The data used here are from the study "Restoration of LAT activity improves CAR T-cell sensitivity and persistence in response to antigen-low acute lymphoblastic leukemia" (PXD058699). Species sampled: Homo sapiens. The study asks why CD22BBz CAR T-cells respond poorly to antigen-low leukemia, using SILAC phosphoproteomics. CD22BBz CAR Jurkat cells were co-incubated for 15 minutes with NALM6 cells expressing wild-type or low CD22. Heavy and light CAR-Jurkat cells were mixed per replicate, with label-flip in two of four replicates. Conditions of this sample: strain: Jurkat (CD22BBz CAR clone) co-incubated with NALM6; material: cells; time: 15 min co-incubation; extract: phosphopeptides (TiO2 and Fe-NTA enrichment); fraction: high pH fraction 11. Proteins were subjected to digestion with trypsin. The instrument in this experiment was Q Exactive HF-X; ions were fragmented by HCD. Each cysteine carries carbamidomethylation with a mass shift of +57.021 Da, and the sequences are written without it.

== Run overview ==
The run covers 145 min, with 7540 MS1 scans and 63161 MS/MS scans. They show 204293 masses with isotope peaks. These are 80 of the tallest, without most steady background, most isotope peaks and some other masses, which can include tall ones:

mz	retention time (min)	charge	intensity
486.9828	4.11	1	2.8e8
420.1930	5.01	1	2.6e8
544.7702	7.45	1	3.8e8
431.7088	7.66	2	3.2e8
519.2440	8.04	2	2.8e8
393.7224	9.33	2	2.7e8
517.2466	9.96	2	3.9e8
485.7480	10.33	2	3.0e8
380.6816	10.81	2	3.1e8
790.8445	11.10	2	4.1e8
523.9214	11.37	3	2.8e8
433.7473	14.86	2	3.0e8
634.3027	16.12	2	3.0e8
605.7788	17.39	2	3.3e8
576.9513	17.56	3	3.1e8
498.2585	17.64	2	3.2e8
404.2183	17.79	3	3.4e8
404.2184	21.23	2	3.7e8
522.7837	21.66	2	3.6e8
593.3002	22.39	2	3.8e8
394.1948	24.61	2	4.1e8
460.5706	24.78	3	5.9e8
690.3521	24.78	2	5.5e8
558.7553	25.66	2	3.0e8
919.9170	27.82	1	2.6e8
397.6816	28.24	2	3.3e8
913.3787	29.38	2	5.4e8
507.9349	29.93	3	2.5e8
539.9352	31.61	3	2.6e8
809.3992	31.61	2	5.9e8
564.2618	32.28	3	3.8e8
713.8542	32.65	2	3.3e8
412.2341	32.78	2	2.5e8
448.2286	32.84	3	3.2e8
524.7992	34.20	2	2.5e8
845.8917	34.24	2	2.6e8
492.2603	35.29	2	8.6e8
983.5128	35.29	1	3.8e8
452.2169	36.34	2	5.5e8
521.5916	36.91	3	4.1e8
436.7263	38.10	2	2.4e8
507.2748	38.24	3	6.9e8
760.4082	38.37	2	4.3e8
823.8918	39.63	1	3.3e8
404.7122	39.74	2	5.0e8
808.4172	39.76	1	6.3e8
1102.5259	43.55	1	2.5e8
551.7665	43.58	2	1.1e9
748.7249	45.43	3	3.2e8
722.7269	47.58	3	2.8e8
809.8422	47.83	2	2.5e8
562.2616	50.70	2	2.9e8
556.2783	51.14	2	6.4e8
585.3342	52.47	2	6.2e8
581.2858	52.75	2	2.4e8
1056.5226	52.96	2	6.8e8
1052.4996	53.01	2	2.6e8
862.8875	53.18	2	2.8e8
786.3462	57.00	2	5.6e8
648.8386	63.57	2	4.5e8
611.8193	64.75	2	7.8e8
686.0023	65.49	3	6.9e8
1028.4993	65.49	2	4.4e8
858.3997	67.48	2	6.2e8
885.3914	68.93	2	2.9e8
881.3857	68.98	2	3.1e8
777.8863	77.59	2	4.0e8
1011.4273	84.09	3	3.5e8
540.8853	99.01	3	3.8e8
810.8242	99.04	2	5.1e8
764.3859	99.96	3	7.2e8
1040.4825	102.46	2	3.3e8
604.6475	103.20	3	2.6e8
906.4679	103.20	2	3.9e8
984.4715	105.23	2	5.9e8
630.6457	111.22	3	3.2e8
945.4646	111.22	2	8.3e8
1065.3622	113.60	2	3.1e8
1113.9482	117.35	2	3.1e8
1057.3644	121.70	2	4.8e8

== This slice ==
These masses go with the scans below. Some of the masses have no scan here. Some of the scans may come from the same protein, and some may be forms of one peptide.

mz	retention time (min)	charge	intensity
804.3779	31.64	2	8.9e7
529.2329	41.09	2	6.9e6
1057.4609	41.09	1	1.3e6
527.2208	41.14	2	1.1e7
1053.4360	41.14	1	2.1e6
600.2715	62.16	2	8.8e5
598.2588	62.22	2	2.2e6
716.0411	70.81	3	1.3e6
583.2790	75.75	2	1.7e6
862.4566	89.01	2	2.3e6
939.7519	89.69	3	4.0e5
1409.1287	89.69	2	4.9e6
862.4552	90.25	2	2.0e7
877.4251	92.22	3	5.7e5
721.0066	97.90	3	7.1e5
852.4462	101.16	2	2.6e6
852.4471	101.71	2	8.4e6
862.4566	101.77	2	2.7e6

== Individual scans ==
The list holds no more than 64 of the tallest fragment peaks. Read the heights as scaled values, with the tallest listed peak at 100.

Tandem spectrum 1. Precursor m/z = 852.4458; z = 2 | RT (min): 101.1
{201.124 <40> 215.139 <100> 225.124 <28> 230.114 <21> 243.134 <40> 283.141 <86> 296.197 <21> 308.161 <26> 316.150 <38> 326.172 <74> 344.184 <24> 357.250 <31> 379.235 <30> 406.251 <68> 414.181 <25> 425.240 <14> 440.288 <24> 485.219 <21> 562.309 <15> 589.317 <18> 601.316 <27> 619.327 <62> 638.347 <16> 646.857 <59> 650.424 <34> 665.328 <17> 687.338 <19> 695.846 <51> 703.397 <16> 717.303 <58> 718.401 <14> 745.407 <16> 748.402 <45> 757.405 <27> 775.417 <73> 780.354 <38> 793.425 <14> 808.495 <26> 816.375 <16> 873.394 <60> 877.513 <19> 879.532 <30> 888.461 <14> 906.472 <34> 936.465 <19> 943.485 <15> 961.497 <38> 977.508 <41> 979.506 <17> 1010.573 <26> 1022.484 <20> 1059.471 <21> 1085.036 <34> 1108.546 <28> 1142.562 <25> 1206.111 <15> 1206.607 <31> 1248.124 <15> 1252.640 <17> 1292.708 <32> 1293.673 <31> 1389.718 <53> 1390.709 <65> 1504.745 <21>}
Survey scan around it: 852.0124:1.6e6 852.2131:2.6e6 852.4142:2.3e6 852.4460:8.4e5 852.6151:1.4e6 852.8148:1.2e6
Hits:
#1 ISLPGQMAGTPIT(ph)PLK, probability 0.99
Ions assigned:
- 357.250: y3
- 748.402: y6
- 906.472: y8
- 977.508: y9
- 1108.546: y10
- 695.846: y13^2
- 201.124: b2
- 440.288: y4-98
- 650.424: y6-98
- 808.495: y8-98
- 888.461: y8-18
- 879.532: y9-98
- 1010.573: y10-98
- 1292.708: y13-98
- 646.857: y13-98^2
- 687.338: y13-17^2
- 703.397: y14-98^2
- 296.197: b3-18
- 230.114: AGT internal
- 283.141: PGQ internal
- 414.181: PGQM internal
- 485.219: PGQMA internal

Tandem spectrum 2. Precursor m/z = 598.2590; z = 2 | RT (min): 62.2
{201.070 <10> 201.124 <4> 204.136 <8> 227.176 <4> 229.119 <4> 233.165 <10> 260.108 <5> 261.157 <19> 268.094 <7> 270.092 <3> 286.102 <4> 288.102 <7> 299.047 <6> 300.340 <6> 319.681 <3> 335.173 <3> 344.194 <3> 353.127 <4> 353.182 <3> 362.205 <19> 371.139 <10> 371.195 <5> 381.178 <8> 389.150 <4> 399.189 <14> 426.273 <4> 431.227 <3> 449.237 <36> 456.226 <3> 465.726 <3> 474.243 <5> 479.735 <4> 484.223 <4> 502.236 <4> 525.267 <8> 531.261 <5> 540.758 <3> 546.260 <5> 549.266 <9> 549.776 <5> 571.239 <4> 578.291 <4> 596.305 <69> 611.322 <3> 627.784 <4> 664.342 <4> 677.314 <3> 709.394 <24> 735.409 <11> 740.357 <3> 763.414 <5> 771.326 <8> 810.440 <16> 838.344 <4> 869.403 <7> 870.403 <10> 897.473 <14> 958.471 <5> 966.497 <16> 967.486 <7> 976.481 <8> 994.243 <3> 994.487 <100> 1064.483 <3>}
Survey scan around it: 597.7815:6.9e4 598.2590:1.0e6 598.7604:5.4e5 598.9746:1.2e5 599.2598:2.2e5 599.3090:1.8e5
Hits:
#1 MS(ph)STIFSTGGK, probability 0.99
Ions assigned:
- 204.136: y2
- 261.157: y3
- 362.205: y4
- 449.237: y5
- 596.305: y6
- 709.394: y7
- 810.440: y8
- 897.473: y9
- 1064.483: y10
- 299.047: b2
- 344.194: y4-18
- 431.227: y5-18
- 578.291: y6-18
- 966.497: y10-98
- 201.070: b2-98
- 288.102: b3-98
- 389.150: b4-98
- 502.236: b5-98
- 549.266: precursor-98^2

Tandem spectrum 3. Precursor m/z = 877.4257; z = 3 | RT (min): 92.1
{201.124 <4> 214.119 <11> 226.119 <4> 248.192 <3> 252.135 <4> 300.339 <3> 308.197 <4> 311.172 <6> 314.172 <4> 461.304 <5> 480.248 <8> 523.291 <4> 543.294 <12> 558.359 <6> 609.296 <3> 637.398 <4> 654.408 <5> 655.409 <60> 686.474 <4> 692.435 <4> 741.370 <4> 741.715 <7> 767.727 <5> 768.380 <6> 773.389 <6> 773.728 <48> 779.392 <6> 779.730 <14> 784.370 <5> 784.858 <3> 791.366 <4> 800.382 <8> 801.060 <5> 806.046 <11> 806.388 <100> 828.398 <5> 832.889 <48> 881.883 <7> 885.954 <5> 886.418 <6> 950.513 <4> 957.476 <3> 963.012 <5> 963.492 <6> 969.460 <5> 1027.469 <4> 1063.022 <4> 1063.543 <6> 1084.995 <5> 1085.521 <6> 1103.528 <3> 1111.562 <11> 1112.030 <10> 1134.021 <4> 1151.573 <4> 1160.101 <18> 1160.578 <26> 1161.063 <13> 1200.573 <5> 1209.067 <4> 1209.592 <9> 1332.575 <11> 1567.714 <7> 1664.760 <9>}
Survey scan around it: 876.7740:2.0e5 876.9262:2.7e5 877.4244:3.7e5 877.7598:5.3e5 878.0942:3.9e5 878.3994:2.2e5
Hits:
#1 NVPPGLDEYNPFSDS(ph)R(+6)TPPPGGVK(+4), probability 0.50
#2 NVPPGLDEYNPFSDSR(+6)T(ph)PPPGGVK(+4), probability 0.35
#3 another sequence or form, probability 0.15
Ions assigned under the best match:
- 461.304: y5
- 558.359: y6
- 655.409: y7
- 543.294: y10^2
- 969.460: y17^2
- 1112.030: y20^2
- 1209.067: y22^2
- 806.388: y22^3
- 214.119: b2
- 311.172: b3
- 1134.021: b20^2
- 1103.528: y20-17^2
- 1111.562: y21-98^2
- 1160.101: y22-98^2
- 1200.573: y22-17^2
- 252.135: PPG internal
- 480.248: PPGLD internal

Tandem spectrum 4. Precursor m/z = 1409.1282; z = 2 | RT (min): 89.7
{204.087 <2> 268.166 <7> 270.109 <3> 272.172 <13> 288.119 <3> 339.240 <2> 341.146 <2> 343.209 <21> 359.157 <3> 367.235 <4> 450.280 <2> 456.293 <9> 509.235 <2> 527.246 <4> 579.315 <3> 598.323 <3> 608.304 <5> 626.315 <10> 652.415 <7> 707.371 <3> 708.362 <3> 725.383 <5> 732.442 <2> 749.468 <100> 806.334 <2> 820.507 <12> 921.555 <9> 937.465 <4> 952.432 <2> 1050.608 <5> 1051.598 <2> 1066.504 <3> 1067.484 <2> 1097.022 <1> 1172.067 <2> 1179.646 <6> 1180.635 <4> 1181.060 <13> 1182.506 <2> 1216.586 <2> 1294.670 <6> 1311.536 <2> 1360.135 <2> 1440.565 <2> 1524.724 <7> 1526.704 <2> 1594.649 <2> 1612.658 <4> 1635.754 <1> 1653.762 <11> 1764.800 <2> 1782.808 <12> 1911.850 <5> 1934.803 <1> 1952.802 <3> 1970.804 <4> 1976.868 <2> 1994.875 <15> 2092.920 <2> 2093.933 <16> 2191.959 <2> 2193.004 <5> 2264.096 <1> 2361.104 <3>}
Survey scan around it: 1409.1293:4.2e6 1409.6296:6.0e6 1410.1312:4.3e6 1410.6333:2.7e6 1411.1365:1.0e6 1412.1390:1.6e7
Hits:
#1 GTEAPAVVT(ph)EEEDDDEETAPPVIAPR, probability 0.99
Ions assigned:
- 272.172: y2
- 343.209: y3
- 456.293: y4
- 652.415: y6
- 749.468: y7
- 820.507: y8
- 921.555: y9
- 1179.646: y11
- 1294.670: y12
- 1524.724: y14
- 1653.762: y15
- 1782.808: y16
- 1911.850: y17
- 288.119: b3
- 359.157: b4
- 527.246: b6
- 626.315: b7
- 725.383: b8
- 732.442: y7-17
- 1635.754: y15-18
- 1764.800: y16-18
- 1994.875: y18-98
- 1097.022: y20-98^2
- 2361.104: y22-98
- 1181.060: y22-98^2
- 1216.586: y23-98^2
- 270.109: b3-18
- 341.146: b4-18
- 509.235: b6-18
- 608.304: b7-18
- 707.371: b8-18
- 937.465: b10-98
- 1066.504: b11-98
- 1970.804: b19-98
- 598.323: a7
- 1360.135: precursor-98^2
- 268.166: PAV internal
- 367.235: PAVV internal

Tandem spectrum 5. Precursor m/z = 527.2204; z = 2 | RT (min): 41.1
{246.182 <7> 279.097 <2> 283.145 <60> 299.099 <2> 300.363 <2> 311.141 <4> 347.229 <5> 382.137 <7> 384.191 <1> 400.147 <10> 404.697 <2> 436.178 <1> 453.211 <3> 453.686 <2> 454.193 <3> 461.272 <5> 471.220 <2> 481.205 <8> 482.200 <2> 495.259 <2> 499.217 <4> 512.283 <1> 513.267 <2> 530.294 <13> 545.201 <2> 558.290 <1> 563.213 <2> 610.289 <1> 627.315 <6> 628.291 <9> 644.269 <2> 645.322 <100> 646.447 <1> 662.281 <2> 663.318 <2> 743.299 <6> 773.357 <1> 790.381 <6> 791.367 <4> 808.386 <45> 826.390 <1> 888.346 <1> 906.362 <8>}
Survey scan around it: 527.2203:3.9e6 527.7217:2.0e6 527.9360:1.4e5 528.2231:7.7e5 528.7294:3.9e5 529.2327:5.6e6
Hits:
#1 FYDS(ph)NTVK, probability 0.99
Ions assigned:
- 246.182: y2
- 347.229: y3
- 461.272: y4
- 743.299: y6
- 906.362: y7
- 453.686: y7^2
- 311.141: b2
- 530.294: y5-98
- 645.322: y6-98
- 808.386: y7-98
- 888.346: y7-18
- 404.697: y7-98^2
- 283.145: a2
- 279.097: YD internal

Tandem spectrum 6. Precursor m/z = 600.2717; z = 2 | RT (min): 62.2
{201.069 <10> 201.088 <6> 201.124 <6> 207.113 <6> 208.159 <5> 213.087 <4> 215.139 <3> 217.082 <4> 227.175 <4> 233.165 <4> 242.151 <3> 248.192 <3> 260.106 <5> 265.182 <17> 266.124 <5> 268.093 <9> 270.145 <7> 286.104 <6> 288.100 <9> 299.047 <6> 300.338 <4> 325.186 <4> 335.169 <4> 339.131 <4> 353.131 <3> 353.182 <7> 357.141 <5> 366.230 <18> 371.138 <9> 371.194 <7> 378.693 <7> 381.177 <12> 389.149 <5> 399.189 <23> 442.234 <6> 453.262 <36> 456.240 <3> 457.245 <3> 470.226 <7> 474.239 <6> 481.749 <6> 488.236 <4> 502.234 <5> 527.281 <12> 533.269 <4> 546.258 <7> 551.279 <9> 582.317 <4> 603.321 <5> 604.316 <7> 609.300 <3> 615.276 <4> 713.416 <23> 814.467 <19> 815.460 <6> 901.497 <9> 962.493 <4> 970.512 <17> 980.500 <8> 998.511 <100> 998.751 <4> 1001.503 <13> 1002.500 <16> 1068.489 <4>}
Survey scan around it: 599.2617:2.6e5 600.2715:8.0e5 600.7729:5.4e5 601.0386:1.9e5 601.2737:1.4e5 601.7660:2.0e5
Against scan 2, the neutral mass is about 4.03 Da heavier. The peaks in common include that scan's b2. Shifted by that mass: that scan's y2 to 208.159, y3 to 265.182, y4 to 366.230, y5 to 453.262, y7 to 713.416.
Hits:
#1 MS(ph)STIFSTGGK(+4), probability 0.99
Ions assigned:
- 208.159: y2
- 265.182: y3
- 366.230: y4
- 453.262: y5
- 713.416: y7
- 814.467: y8
- 901.497: y9
- 1068.489: y10
- 299.047: b2
- 582.317: y6-18
- 970.512: y10-98
- 201.069: b2-98
- 288.100: b3-98
- 389.149: b4-98
- 502.234: b5-98
- 551.279: precursor-98^2

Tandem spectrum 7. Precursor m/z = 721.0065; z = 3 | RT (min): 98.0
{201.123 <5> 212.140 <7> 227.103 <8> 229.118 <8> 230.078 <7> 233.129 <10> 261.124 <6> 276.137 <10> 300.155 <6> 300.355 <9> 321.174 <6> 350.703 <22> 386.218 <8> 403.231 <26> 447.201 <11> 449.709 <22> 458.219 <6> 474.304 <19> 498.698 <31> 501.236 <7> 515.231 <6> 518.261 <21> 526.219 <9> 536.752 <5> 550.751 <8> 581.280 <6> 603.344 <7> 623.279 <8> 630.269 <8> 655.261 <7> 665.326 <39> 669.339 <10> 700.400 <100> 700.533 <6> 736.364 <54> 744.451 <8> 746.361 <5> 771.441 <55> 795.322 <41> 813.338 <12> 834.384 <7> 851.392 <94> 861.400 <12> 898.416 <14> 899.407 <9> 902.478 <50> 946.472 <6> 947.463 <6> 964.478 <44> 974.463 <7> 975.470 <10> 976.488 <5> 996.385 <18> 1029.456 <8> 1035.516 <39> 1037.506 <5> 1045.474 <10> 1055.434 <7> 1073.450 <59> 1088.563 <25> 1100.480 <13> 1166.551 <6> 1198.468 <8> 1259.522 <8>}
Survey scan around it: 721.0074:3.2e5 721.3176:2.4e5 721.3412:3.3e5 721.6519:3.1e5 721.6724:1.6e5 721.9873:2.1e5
Hits:
#1 RS(ph)TMVGTPYWMAPEVVTR, probability 0.60
#2 RST(ph)MVGTPYWMAPEVVTR, probability 0.35
Ions assigned under the best match:
- 474.304: y4
- 603.344: y5
- 700.400: y6
- 350.703: y6^2
- 771.441: y7
- 386.218: y7^2
- 902.478: y8
- 1088.563: y9
- 655.261: b5
- 813.338: b7
- 1073.450: b9
- 1259.522: b10
- 630.269: b10^2
- 458.219: b4-98
- 795.322: b7-18
- 975.470: b9-98
- 1055.434: b9-18
- 581.280: b10-98^2
- 201.123: VT internal
- 227.103: PE internal
- 229.118: EV internal
- 233.129: PY-28 internal
- 261.124: PY internal
- 447.201: PYW internal

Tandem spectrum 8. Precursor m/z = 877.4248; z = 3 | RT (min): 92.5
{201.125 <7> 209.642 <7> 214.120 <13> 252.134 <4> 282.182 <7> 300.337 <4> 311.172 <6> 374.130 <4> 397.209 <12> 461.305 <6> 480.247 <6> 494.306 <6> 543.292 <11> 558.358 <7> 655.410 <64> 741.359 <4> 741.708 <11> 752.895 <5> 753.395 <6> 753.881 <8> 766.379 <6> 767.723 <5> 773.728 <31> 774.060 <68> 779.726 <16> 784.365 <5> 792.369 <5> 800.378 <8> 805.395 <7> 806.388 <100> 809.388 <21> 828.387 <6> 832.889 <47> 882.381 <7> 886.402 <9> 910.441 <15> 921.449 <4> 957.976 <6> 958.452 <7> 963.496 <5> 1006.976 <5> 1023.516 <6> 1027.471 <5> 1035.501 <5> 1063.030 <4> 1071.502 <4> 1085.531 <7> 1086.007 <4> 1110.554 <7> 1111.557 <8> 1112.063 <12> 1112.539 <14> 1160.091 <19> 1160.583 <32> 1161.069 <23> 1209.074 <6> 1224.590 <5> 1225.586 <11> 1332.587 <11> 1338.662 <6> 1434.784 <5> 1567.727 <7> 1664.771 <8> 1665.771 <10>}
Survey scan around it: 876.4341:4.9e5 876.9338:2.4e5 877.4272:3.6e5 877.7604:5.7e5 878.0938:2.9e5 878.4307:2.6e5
Hits:
#1 NVPPGLDEYNPFSDS(ph)R(+6)TPPPGGVK(+4), probability 0.65
#2 NVPPGLDEYNPFSDSR(+6)T(ph)PPPGGVK(+4), probability 0.25
Ions assigned under the best match:
- 461.305: y5
- 558.358: y6
- 655.410: y7
- 543.292: y10^2
- 766.379: y14^2
- 1209.074: y22^2
- 806.388: y22^3
- 214.120: b2
- 311.172: b3
- 494.306: y10-98^2
- 1063.030: y20-98^2
- 1111.557: y21-98^2
- 1160.091: y22-98^2
- 1112.063: y21-98^2+i

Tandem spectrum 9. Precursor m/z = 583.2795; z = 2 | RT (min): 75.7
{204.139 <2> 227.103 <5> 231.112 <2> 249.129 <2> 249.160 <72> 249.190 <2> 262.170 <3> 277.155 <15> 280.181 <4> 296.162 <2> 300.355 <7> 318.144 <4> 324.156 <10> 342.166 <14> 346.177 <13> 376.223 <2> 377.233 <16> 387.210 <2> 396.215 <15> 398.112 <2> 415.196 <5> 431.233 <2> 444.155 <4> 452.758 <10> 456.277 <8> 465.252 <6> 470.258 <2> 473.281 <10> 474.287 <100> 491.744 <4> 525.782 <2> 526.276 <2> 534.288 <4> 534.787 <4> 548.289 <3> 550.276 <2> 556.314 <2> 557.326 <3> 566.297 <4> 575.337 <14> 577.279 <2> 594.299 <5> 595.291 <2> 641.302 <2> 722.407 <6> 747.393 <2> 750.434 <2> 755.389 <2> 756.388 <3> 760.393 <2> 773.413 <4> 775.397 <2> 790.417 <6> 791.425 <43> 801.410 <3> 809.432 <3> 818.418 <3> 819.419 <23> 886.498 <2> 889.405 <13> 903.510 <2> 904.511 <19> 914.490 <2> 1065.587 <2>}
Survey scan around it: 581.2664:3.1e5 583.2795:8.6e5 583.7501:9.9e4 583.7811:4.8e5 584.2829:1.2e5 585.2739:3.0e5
Hits:
#1 YLS(ph)FTPPEK(+4), probability 0.99
Ions assigned:
- 280.181: y2
- 377.233: y3
- 474.287: y4
- 575.337: y5
- 722.407: y6
- 889.405: y7
- 277.155: b2
- 444.155: b3
- 262.170: y2-18
- 456.277: y4-18
- 557.326: y5-18
- 791.425: y7-98
- 396.215: y7-98^2
- 904.511: y8-98
- 452.758: y8-98^2
- 346.177: b3-98
- 594.299: b5-98
- 249.160: a2
- 534.288: precursor-98^2
- 227.103: PE internal
- 296.162: TPP internal
- 324.156: PPE internal
- 534.787: precursor-98^2+i

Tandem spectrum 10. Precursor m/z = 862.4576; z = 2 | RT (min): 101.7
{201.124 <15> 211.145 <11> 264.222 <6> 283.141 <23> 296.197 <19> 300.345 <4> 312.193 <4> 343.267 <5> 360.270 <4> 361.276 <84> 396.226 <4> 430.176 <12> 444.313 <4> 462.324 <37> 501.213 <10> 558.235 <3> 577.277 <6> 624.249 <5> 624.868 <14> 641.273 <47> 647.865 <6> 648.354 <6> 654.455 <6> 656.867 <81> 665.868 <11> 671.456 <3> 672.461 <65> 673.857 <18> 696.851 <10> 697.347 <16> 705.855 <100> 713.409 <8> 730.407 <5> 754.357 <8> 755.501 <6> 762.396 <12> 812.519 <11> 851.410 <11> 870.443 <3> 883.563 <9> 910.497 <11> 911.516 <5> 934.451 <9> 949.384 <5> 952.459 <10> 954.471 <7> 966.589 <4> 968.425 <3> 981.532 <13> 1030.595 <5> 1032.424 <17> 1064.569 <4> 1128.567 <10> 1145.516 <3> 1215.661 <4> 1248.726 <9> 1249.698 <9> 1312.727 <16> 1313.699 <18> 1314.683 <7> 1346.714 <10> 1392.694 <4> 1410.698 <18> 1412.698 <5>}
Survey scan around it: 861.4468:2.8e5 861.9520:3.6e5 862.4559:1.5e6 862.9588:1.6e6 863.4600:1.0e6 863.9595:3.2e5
Against scan 1, this peptide measures about 20.02 Da heavier. Recurring here: that scan's b2. Shifted by that mass, divided by the ion's charge: that scan's y10 to 1128.567, y13^2 to 705.855.
Hits:
#1 ISLPGQM(ox)AGT(ph)PITPLK(+4), probability 0.99
Ions assigned:
- 264.222: y2
- 361.276: y3
- 462.324: y4
- 672.461: y6
- 910.497: y8
- 981.532: y9
- 1128.567: y10
- 1410.698: y13
- 705.855: y13^2
- 762.396: y14^2
- 201.124: b2
- 343.267: y3-18
- 444.313: y4-18
- 654.455: y6-18
- 755.501: y7-98
- 812.519: y8-98
- 883.563: y9-98
- 1030.595: y10-98
- 1064.569: y10-64
- 1312.727: y13-98
- 1392.694: y13-18
- 656.867: y13-98^2
- 673.857: y13-64^2
- 696.851: y13-18^2
- 697.347: y13-17^2
- 713.409: y14-98^2
- 296.197: b3-18
- 954.471: b10-98
- 211.145: LP internal
- 283.141: PGQ internal
- 312.193: PIT internal
- 396.226: LPGQ internal
- 430.176: PGQM(ox) internal
- 501.213: PGQM(ox)A internal
- 558.235: PGQM(ox)AG internal

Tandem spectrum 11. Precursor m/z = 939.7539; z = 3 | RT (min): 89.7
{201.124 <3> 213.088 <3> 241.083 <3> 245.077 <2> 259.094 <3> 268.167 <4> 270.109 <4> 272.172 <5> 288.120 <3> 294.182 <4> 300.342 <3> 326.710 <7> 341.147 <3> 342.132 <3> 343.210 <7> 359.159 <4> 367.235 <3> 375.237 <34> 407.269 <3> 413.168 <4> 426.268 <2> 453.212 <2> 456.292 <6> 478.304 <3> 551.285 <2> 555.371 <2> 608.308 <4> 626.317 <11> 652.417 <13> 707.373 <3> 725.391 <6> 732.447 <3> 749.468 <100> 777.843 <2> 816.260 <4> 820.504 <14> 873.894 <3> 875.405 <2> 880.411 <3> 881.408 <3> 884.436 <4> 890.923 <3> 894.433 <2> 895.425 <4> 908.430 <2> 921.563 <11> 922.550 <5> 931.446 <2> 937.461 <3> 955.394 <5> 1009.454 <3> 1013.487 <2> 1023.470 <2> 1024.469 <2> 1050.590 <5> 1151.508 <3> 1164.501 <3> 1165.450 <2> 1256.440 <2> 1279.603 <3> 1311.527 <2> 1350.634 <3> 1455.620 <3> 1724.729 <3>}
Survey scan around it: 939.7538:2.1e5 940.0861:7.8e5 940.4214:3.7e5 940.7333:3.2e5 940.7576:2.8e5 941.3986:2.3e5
Same neutral mass as scan 4, at another charge and at about the same time. The peaks in common include scan 4's b8, y2, y3, y4, y6, y7, y8 and y9.
Hits:
#1 GTEAPAVVT(ph)EEEDDDEETAPPVIAPR, probability 0.99
Ions assigned:
- 272.172: y2
- 343.210: y3
- 456.292: y4
- 555.371: y5
- 652.417: y6
- 326.710: y6^2
- 749.468: y7
- 375.237: y7^2
- 820.504: y8
- 921.563: y9
- 1050.590: y10
- 288.120: b3
- 359.159: b4
- 626.317: b7
- 725.391: b8
- 1164.501: b11
- 732.447: y7-17
- 270.109: b3-18
- 341.147: b4-18
- 608.308: b7-18
- 707.373: b8-18
- 937.461: b10-98
- 241.083: EE-18 internal
- 245.077: ED internal
- 259.094: EE internal
- 268.167: PAV internal
- 294.182: PPV internal
- 367.235: PAVV internal
- 407.269: PPVI internal
- 478.304: PPVIA internal

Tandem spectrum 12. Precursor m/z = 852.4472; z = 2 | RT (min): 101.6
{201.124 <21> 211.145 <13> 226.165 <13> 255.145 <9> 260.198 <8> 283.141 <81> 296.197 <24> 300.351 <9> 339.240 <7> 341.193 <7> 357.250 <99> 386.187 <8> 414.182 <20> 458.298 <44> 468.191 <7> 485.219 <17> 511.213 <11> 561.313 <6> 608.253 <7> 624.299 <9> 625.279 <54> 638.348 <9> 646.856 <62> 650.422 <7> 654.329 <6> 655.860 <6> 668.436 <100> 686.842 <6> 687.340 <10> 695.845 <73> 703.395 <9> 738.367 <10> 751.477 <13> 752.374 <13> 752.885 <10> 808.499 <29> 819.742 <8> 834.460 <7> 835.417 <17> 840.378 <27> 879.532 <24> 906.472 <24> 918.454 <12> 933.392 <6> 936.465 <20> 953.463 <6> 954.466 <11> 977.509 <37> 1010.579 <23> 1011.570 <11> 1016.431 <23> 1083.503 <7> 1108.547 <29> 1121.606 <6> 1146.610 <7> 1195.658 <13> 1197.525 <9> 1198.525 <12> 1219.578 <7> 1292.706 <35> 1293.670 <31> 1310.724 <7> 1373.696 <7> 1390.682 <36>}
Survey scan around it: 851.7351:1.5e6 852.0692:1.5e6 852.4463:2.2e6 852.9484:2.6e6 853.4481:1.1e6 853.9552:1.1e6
Same precursor as scan 1. A modification may sit on another residue here, which would move the fragments between the two sites. The peaks in common include that scan's b2, y3, y8, y9, y10 and y13^2.
Hits:
#1 ISLPGQMAGT(ph)PITPLK, probability 0.99
Ions assigned:
- 260.198: y2
- 357.250: y3
- 458.298: y4
- 668.436: y6
- 906.472: y8
- 977.509: y9
- 1108.547: y10
- 1390.682: y13
- 695.845: y13^2
- 201.124: b2
- 339.240: y3-18
- 650.422: y6-18
- 751.477: y7-98
- 808.499: y8-98
- 879.532: y9-98
- 1010.579: y10-98
- 1219.578: y11-17
- 1195.658: y12-98
- 1292.706: y13-98
- 646.856: y13-98^2
- 686.842: y13-18^2
- 703.395: y14-98^2
- 296.197: b3-18
- 211.145: LP internal
- 283.141: PGQ internal
- 414.182: PGQM internal
- 485.219: PGQMA internal
- 687.340: y13-18^2+i

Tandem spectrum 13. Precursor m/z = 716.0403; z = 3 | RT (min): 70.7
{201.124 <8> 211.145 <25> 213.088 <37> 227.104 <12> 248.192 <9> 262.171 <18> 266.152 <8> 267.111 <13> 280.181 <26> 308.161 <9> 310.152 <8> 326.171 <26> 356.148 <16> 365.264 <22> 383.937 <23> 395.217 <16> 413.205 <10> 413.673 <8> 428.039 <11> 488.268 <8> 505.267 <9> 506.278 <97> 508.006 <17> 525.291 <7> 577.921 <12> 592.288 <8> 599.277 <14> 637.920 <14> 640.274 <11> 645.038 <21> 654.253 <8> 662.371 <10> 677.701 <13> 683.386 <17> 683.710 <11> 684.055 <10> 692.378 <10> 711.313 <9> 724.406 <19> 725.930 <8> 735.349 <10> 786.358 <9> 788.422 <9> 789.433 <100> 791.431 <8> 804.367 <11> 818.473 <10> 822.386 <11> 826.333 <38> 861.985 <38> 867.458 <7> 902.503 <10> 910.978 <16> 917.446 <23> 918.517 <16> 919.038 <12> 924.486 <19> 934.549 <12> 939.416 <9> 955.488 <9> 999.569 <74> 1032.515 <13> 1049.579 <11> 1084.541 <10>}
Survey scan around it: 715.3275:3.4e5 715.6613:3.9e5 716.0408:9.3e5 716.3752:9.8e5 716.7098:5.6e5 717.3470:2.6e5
Hits:
#1 DPLSANHS(ph)LK(+4)PLPSVPEEK(+4), probability 0.99
Ions assigned:
- 280.181: y2
- 506.278: y4
- 692.378: y6
- 789.433: y7
- 395.217: y7^2
- 999.569: y9
- 867.458: y15^2
- 910.978: y16^2
- 677.701: y18^3
- 213.088: b2
- 326.171: b3
- 413.205: b4
- 735.349: b7
- 262.171: y2-18
- 488.268: y4-18
- 725.930: y13-98^2
- 818.473: y15-98^2
- 861.985: y16-98^2
- 308.161: b3-18
- 804.367: b8-98
- 917.446: b9-98
- 1049.579: b10-98
- 525.291: b10-98^2
- 683.386: precursor-98^3
- 201.124: LS internal
- 211.145: PL internal
- 227.104: PE internal
- 356.148: PEE internal

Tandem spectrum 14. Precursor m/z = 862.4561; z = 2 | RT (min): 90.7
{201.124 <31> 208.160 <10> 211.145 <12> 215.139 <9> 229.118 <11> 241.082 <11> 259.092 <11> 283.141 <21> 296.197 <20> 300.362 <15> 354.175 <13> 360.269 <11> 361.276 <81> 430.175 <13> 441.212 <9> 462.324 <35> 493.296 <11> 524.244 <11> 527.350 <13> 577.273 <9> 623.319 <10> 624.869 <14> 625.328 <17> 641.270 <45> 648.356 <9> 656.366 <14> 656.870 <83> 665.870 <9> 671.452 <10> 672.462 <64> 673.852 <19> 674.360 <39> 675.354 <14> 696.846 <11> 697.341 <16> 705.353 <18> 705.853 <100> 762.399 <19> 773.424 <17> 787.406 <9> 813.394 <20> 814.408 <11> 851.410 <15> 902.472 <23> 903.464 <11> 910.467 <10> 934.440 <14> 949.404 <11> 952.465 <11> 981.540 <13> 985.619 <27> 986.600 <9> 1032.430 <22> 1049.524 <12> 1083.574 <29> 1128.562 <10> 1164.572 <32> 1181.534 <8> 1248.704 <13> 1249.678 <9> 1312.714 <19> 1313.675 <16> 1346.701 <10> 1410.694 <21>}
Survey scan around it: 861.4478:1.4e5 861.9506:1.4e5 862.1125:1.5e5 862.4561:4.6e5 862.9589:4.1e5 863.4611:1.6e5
Same precursor as scan 10, but 11 min earlier. The peaks in common include that scan's y3, y4, y6, y9, y10, y13, y13^2 and y14^2.
Hits:
#1 ISLPGQM(ox)AGT(ph)PITPLK(+4), probability 0.99
Ions assigned:
- 361.276: y3
- 462.324: y4
- 672.462: y6
- 981.540: y9
- 1128.562: y10
- 1410.694: y13
- 705.853: y13^2
- 762.399: y14^2
- 201.124: b2
- 814.408: b8
- 1312.714: y13-98
- 1346.701: y13-64
- 656.870: y13-98^2
- 673.852: y13-64^2
- 696.846: y13-18^2
- 697.341: y13-17^2
- 296.197: b3-18
- 211.145: LP internal
- 215.139: IT internal
- 283.141: PGQ internal
- 430.175: PGQM(ox) internal

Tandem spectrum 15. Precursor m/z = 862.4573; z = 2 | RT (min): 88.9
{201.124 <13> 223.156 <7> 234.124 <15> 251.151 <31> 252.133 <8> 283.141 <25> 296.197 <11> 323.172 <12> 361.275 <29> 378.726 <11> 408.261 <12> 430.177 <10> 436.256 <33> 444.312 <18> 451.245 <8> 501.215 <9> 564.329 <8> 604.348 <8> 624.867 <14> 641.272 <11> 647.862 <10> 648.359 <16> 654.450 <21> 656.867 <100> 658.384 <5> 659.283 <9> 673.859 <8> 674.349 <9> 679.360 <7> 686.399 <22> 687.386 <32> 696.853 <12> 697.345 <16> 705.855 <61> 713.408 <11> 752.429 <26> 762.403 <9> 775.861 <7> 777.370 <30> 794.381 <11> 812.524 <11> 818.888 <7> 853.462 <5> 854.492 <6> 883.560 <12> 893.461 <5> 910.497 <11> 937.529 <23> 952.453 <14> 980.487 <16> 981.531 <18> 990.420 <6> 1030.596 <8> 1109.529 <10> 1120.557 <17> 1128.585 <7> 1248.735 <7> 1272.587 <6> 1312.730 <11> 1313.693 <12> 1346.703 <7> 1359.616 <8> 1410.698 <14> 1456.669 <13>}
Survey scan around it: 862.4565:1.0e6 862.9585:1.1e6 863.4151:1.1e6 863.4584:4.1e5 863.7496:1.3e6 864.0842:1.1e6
Same precursor as scan 10, but 13 min earlier. A modification may sit on another residue here, which would move the fragments between the two sites. The peaks in common include that scan's b2, y3, y8, y9, y10, y13, y13^2 and y14^2.
Hits:
#1 ISLPGQM(ox)AGTPIT(ph)PLK(+4), probability 0.99
Ions assigned:
- 361.275: y3
- 752.429: y6
- 853.462: y7
- 910.497: y8
- 981.531: y9
- 1128.585: y10
- 1410.698: y13
- 705.855: y13^2
- 762.403: y14^2
- 201.124: b2
- 444.312: y4-98
- 654.450: y6-98
- 812.524: y8-98
- 893.461: y8-17
- 883.560: y9-98
- 1030.596: y10-98
- 1312.730: y13-98
- 1346.703: y13-64
- 656.867: y13-98^2
- 673.859: y13-64^2
- 696.853: y13-18^2
- 697.345: y13-17^2
- 713.408: y14-98^2
- 296.197: b3-18
- 283.141: PGQ internal
- 430.177: PGQM(ox) internal
- 501.215: PGQM(ox)A internal

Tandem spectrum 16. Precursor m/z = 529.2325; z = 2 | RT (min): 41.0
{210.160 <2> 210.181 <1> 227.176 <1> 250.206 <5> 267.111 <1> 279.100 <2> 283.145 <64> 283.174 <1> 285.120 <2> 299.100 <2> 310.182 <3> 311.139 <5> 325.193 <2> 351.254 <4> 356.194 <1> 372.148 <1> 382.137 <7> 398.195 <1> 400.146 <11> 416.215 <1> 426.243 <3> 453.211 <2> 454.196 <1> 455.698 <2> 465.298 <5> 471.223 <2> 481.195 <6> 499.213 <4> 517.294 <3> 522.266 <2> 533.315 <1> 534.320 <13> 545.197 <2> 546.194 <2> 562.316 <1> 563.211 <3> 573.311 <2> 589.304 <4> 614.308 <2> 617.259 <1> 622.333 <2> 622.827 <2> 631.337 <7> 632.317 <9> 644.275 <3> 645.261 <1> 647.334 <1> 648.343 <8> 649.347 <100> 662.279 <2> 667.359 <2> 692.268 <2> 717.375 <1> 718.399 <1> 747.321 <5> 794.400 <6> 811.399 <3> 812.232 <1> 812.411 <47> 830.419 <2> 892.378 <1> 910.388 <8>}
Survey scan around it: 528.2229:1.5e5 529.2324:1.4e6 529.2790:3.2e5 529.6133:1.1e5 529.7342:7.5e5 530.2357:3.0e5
Compared with scan 5, this peptide measures about 4.02 Da heavier. Shared peaks include scan 5's b2. Shifted by that mass: that scan's y2 to 250.206, y3 to 351.254, y4 to 465.298, y6 to 747.321, y7 to 910.388.
Hits:
#1 FYDS(ph)NTVK(+4), probability 0.99
Ions assigned:
- 250.206: y2
- 351.254: y3
- 465.298: y4
- 747.321: y6
- 910.388: y7
- 455.698: y7^2
- 311.139: b2
- 534.320: y5-98
- 649.347: y6-98
- 812.411: y7-98
- 892.378: y7-18
- 283.145: a2
- 279.100: YD internal

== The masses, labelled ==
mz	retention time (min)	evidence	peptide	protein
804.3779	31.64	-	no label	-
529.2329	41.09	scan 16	FYDS(ph)NTVK(+4)	PAK2
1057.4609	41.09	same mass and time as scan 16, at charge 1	FYDS(ph)NTVK(+4)	PAK2
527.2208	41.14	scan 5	FYDS(ph)NTVK	PAK2
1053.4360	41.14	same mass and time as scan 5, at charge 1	FYDS(ph)NTVK	PAK2
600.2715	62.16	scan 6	MS(ph)STIFSTGGK(+4)	PAK2
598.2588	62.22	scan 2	MS(ph)STIFSTGGK	PAK2
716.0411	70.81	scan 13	DPLSANHS(ph)LK(+4)PLPSVPEEK(+4)	PAK2
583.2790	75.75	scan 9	YLS(ph)FTPPEK(+4)	PAK2
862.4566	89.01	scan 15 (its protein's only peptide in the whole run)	ISLPGQM(ox)AGTPIT(ph)PLK(+4)	GORASP2 (rests on one peptide)
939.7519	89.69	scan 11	GTEAPAVVT(ph)EEEDDDEETAPPVIAPR	PAK2
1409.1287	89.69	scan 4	GTEAPAVVT(ph)EEEDDDEETAPPVIAPR	PAK2
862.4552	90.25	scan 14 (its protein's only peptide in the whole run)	ISLPGQM(ox)AGT(ph)PITPLK(+4)	GORASP2 (rests on one peptide)
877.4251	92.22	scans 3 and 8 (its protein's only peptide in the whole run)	NVPPGLDEYNPFSDS(ph)R(+6)TPPPGGVK(+4) (site uncertain)	SCAMP1 (rests on one peptide)
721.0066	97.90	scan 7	RS(ph)TMVGTPYWMAPEVVTR (site uncertain)	PAK2 (or a close relative)
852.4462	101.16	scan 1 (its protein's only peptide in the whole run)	ISLPGQMAGTPIT(ph)PLK	GORASP2 (rests on one peptide)
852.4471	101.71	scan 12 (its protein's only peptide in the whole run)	ISLPGQMAGT(ph)PITPLK	GORASP2 (rests on one peptide)
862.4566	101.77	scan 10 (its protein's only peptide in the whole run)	ISLPGQM(ox)AGT(ph)PITPLK(+4)	GORASP2 (rests on one peptide)

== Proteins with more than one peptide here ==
- Scans 2, 4, 5, 6, 7, 9, 11, 13 and 16: 6 peptides of Serine/threonine-protein kinase PAK 2 (PAK2, Q13177). These scans cover residues 18-47, 129-136, 139-147, 161-186 and 400-417 of its 524 residues. 1 of the peptides could also come from a close relative.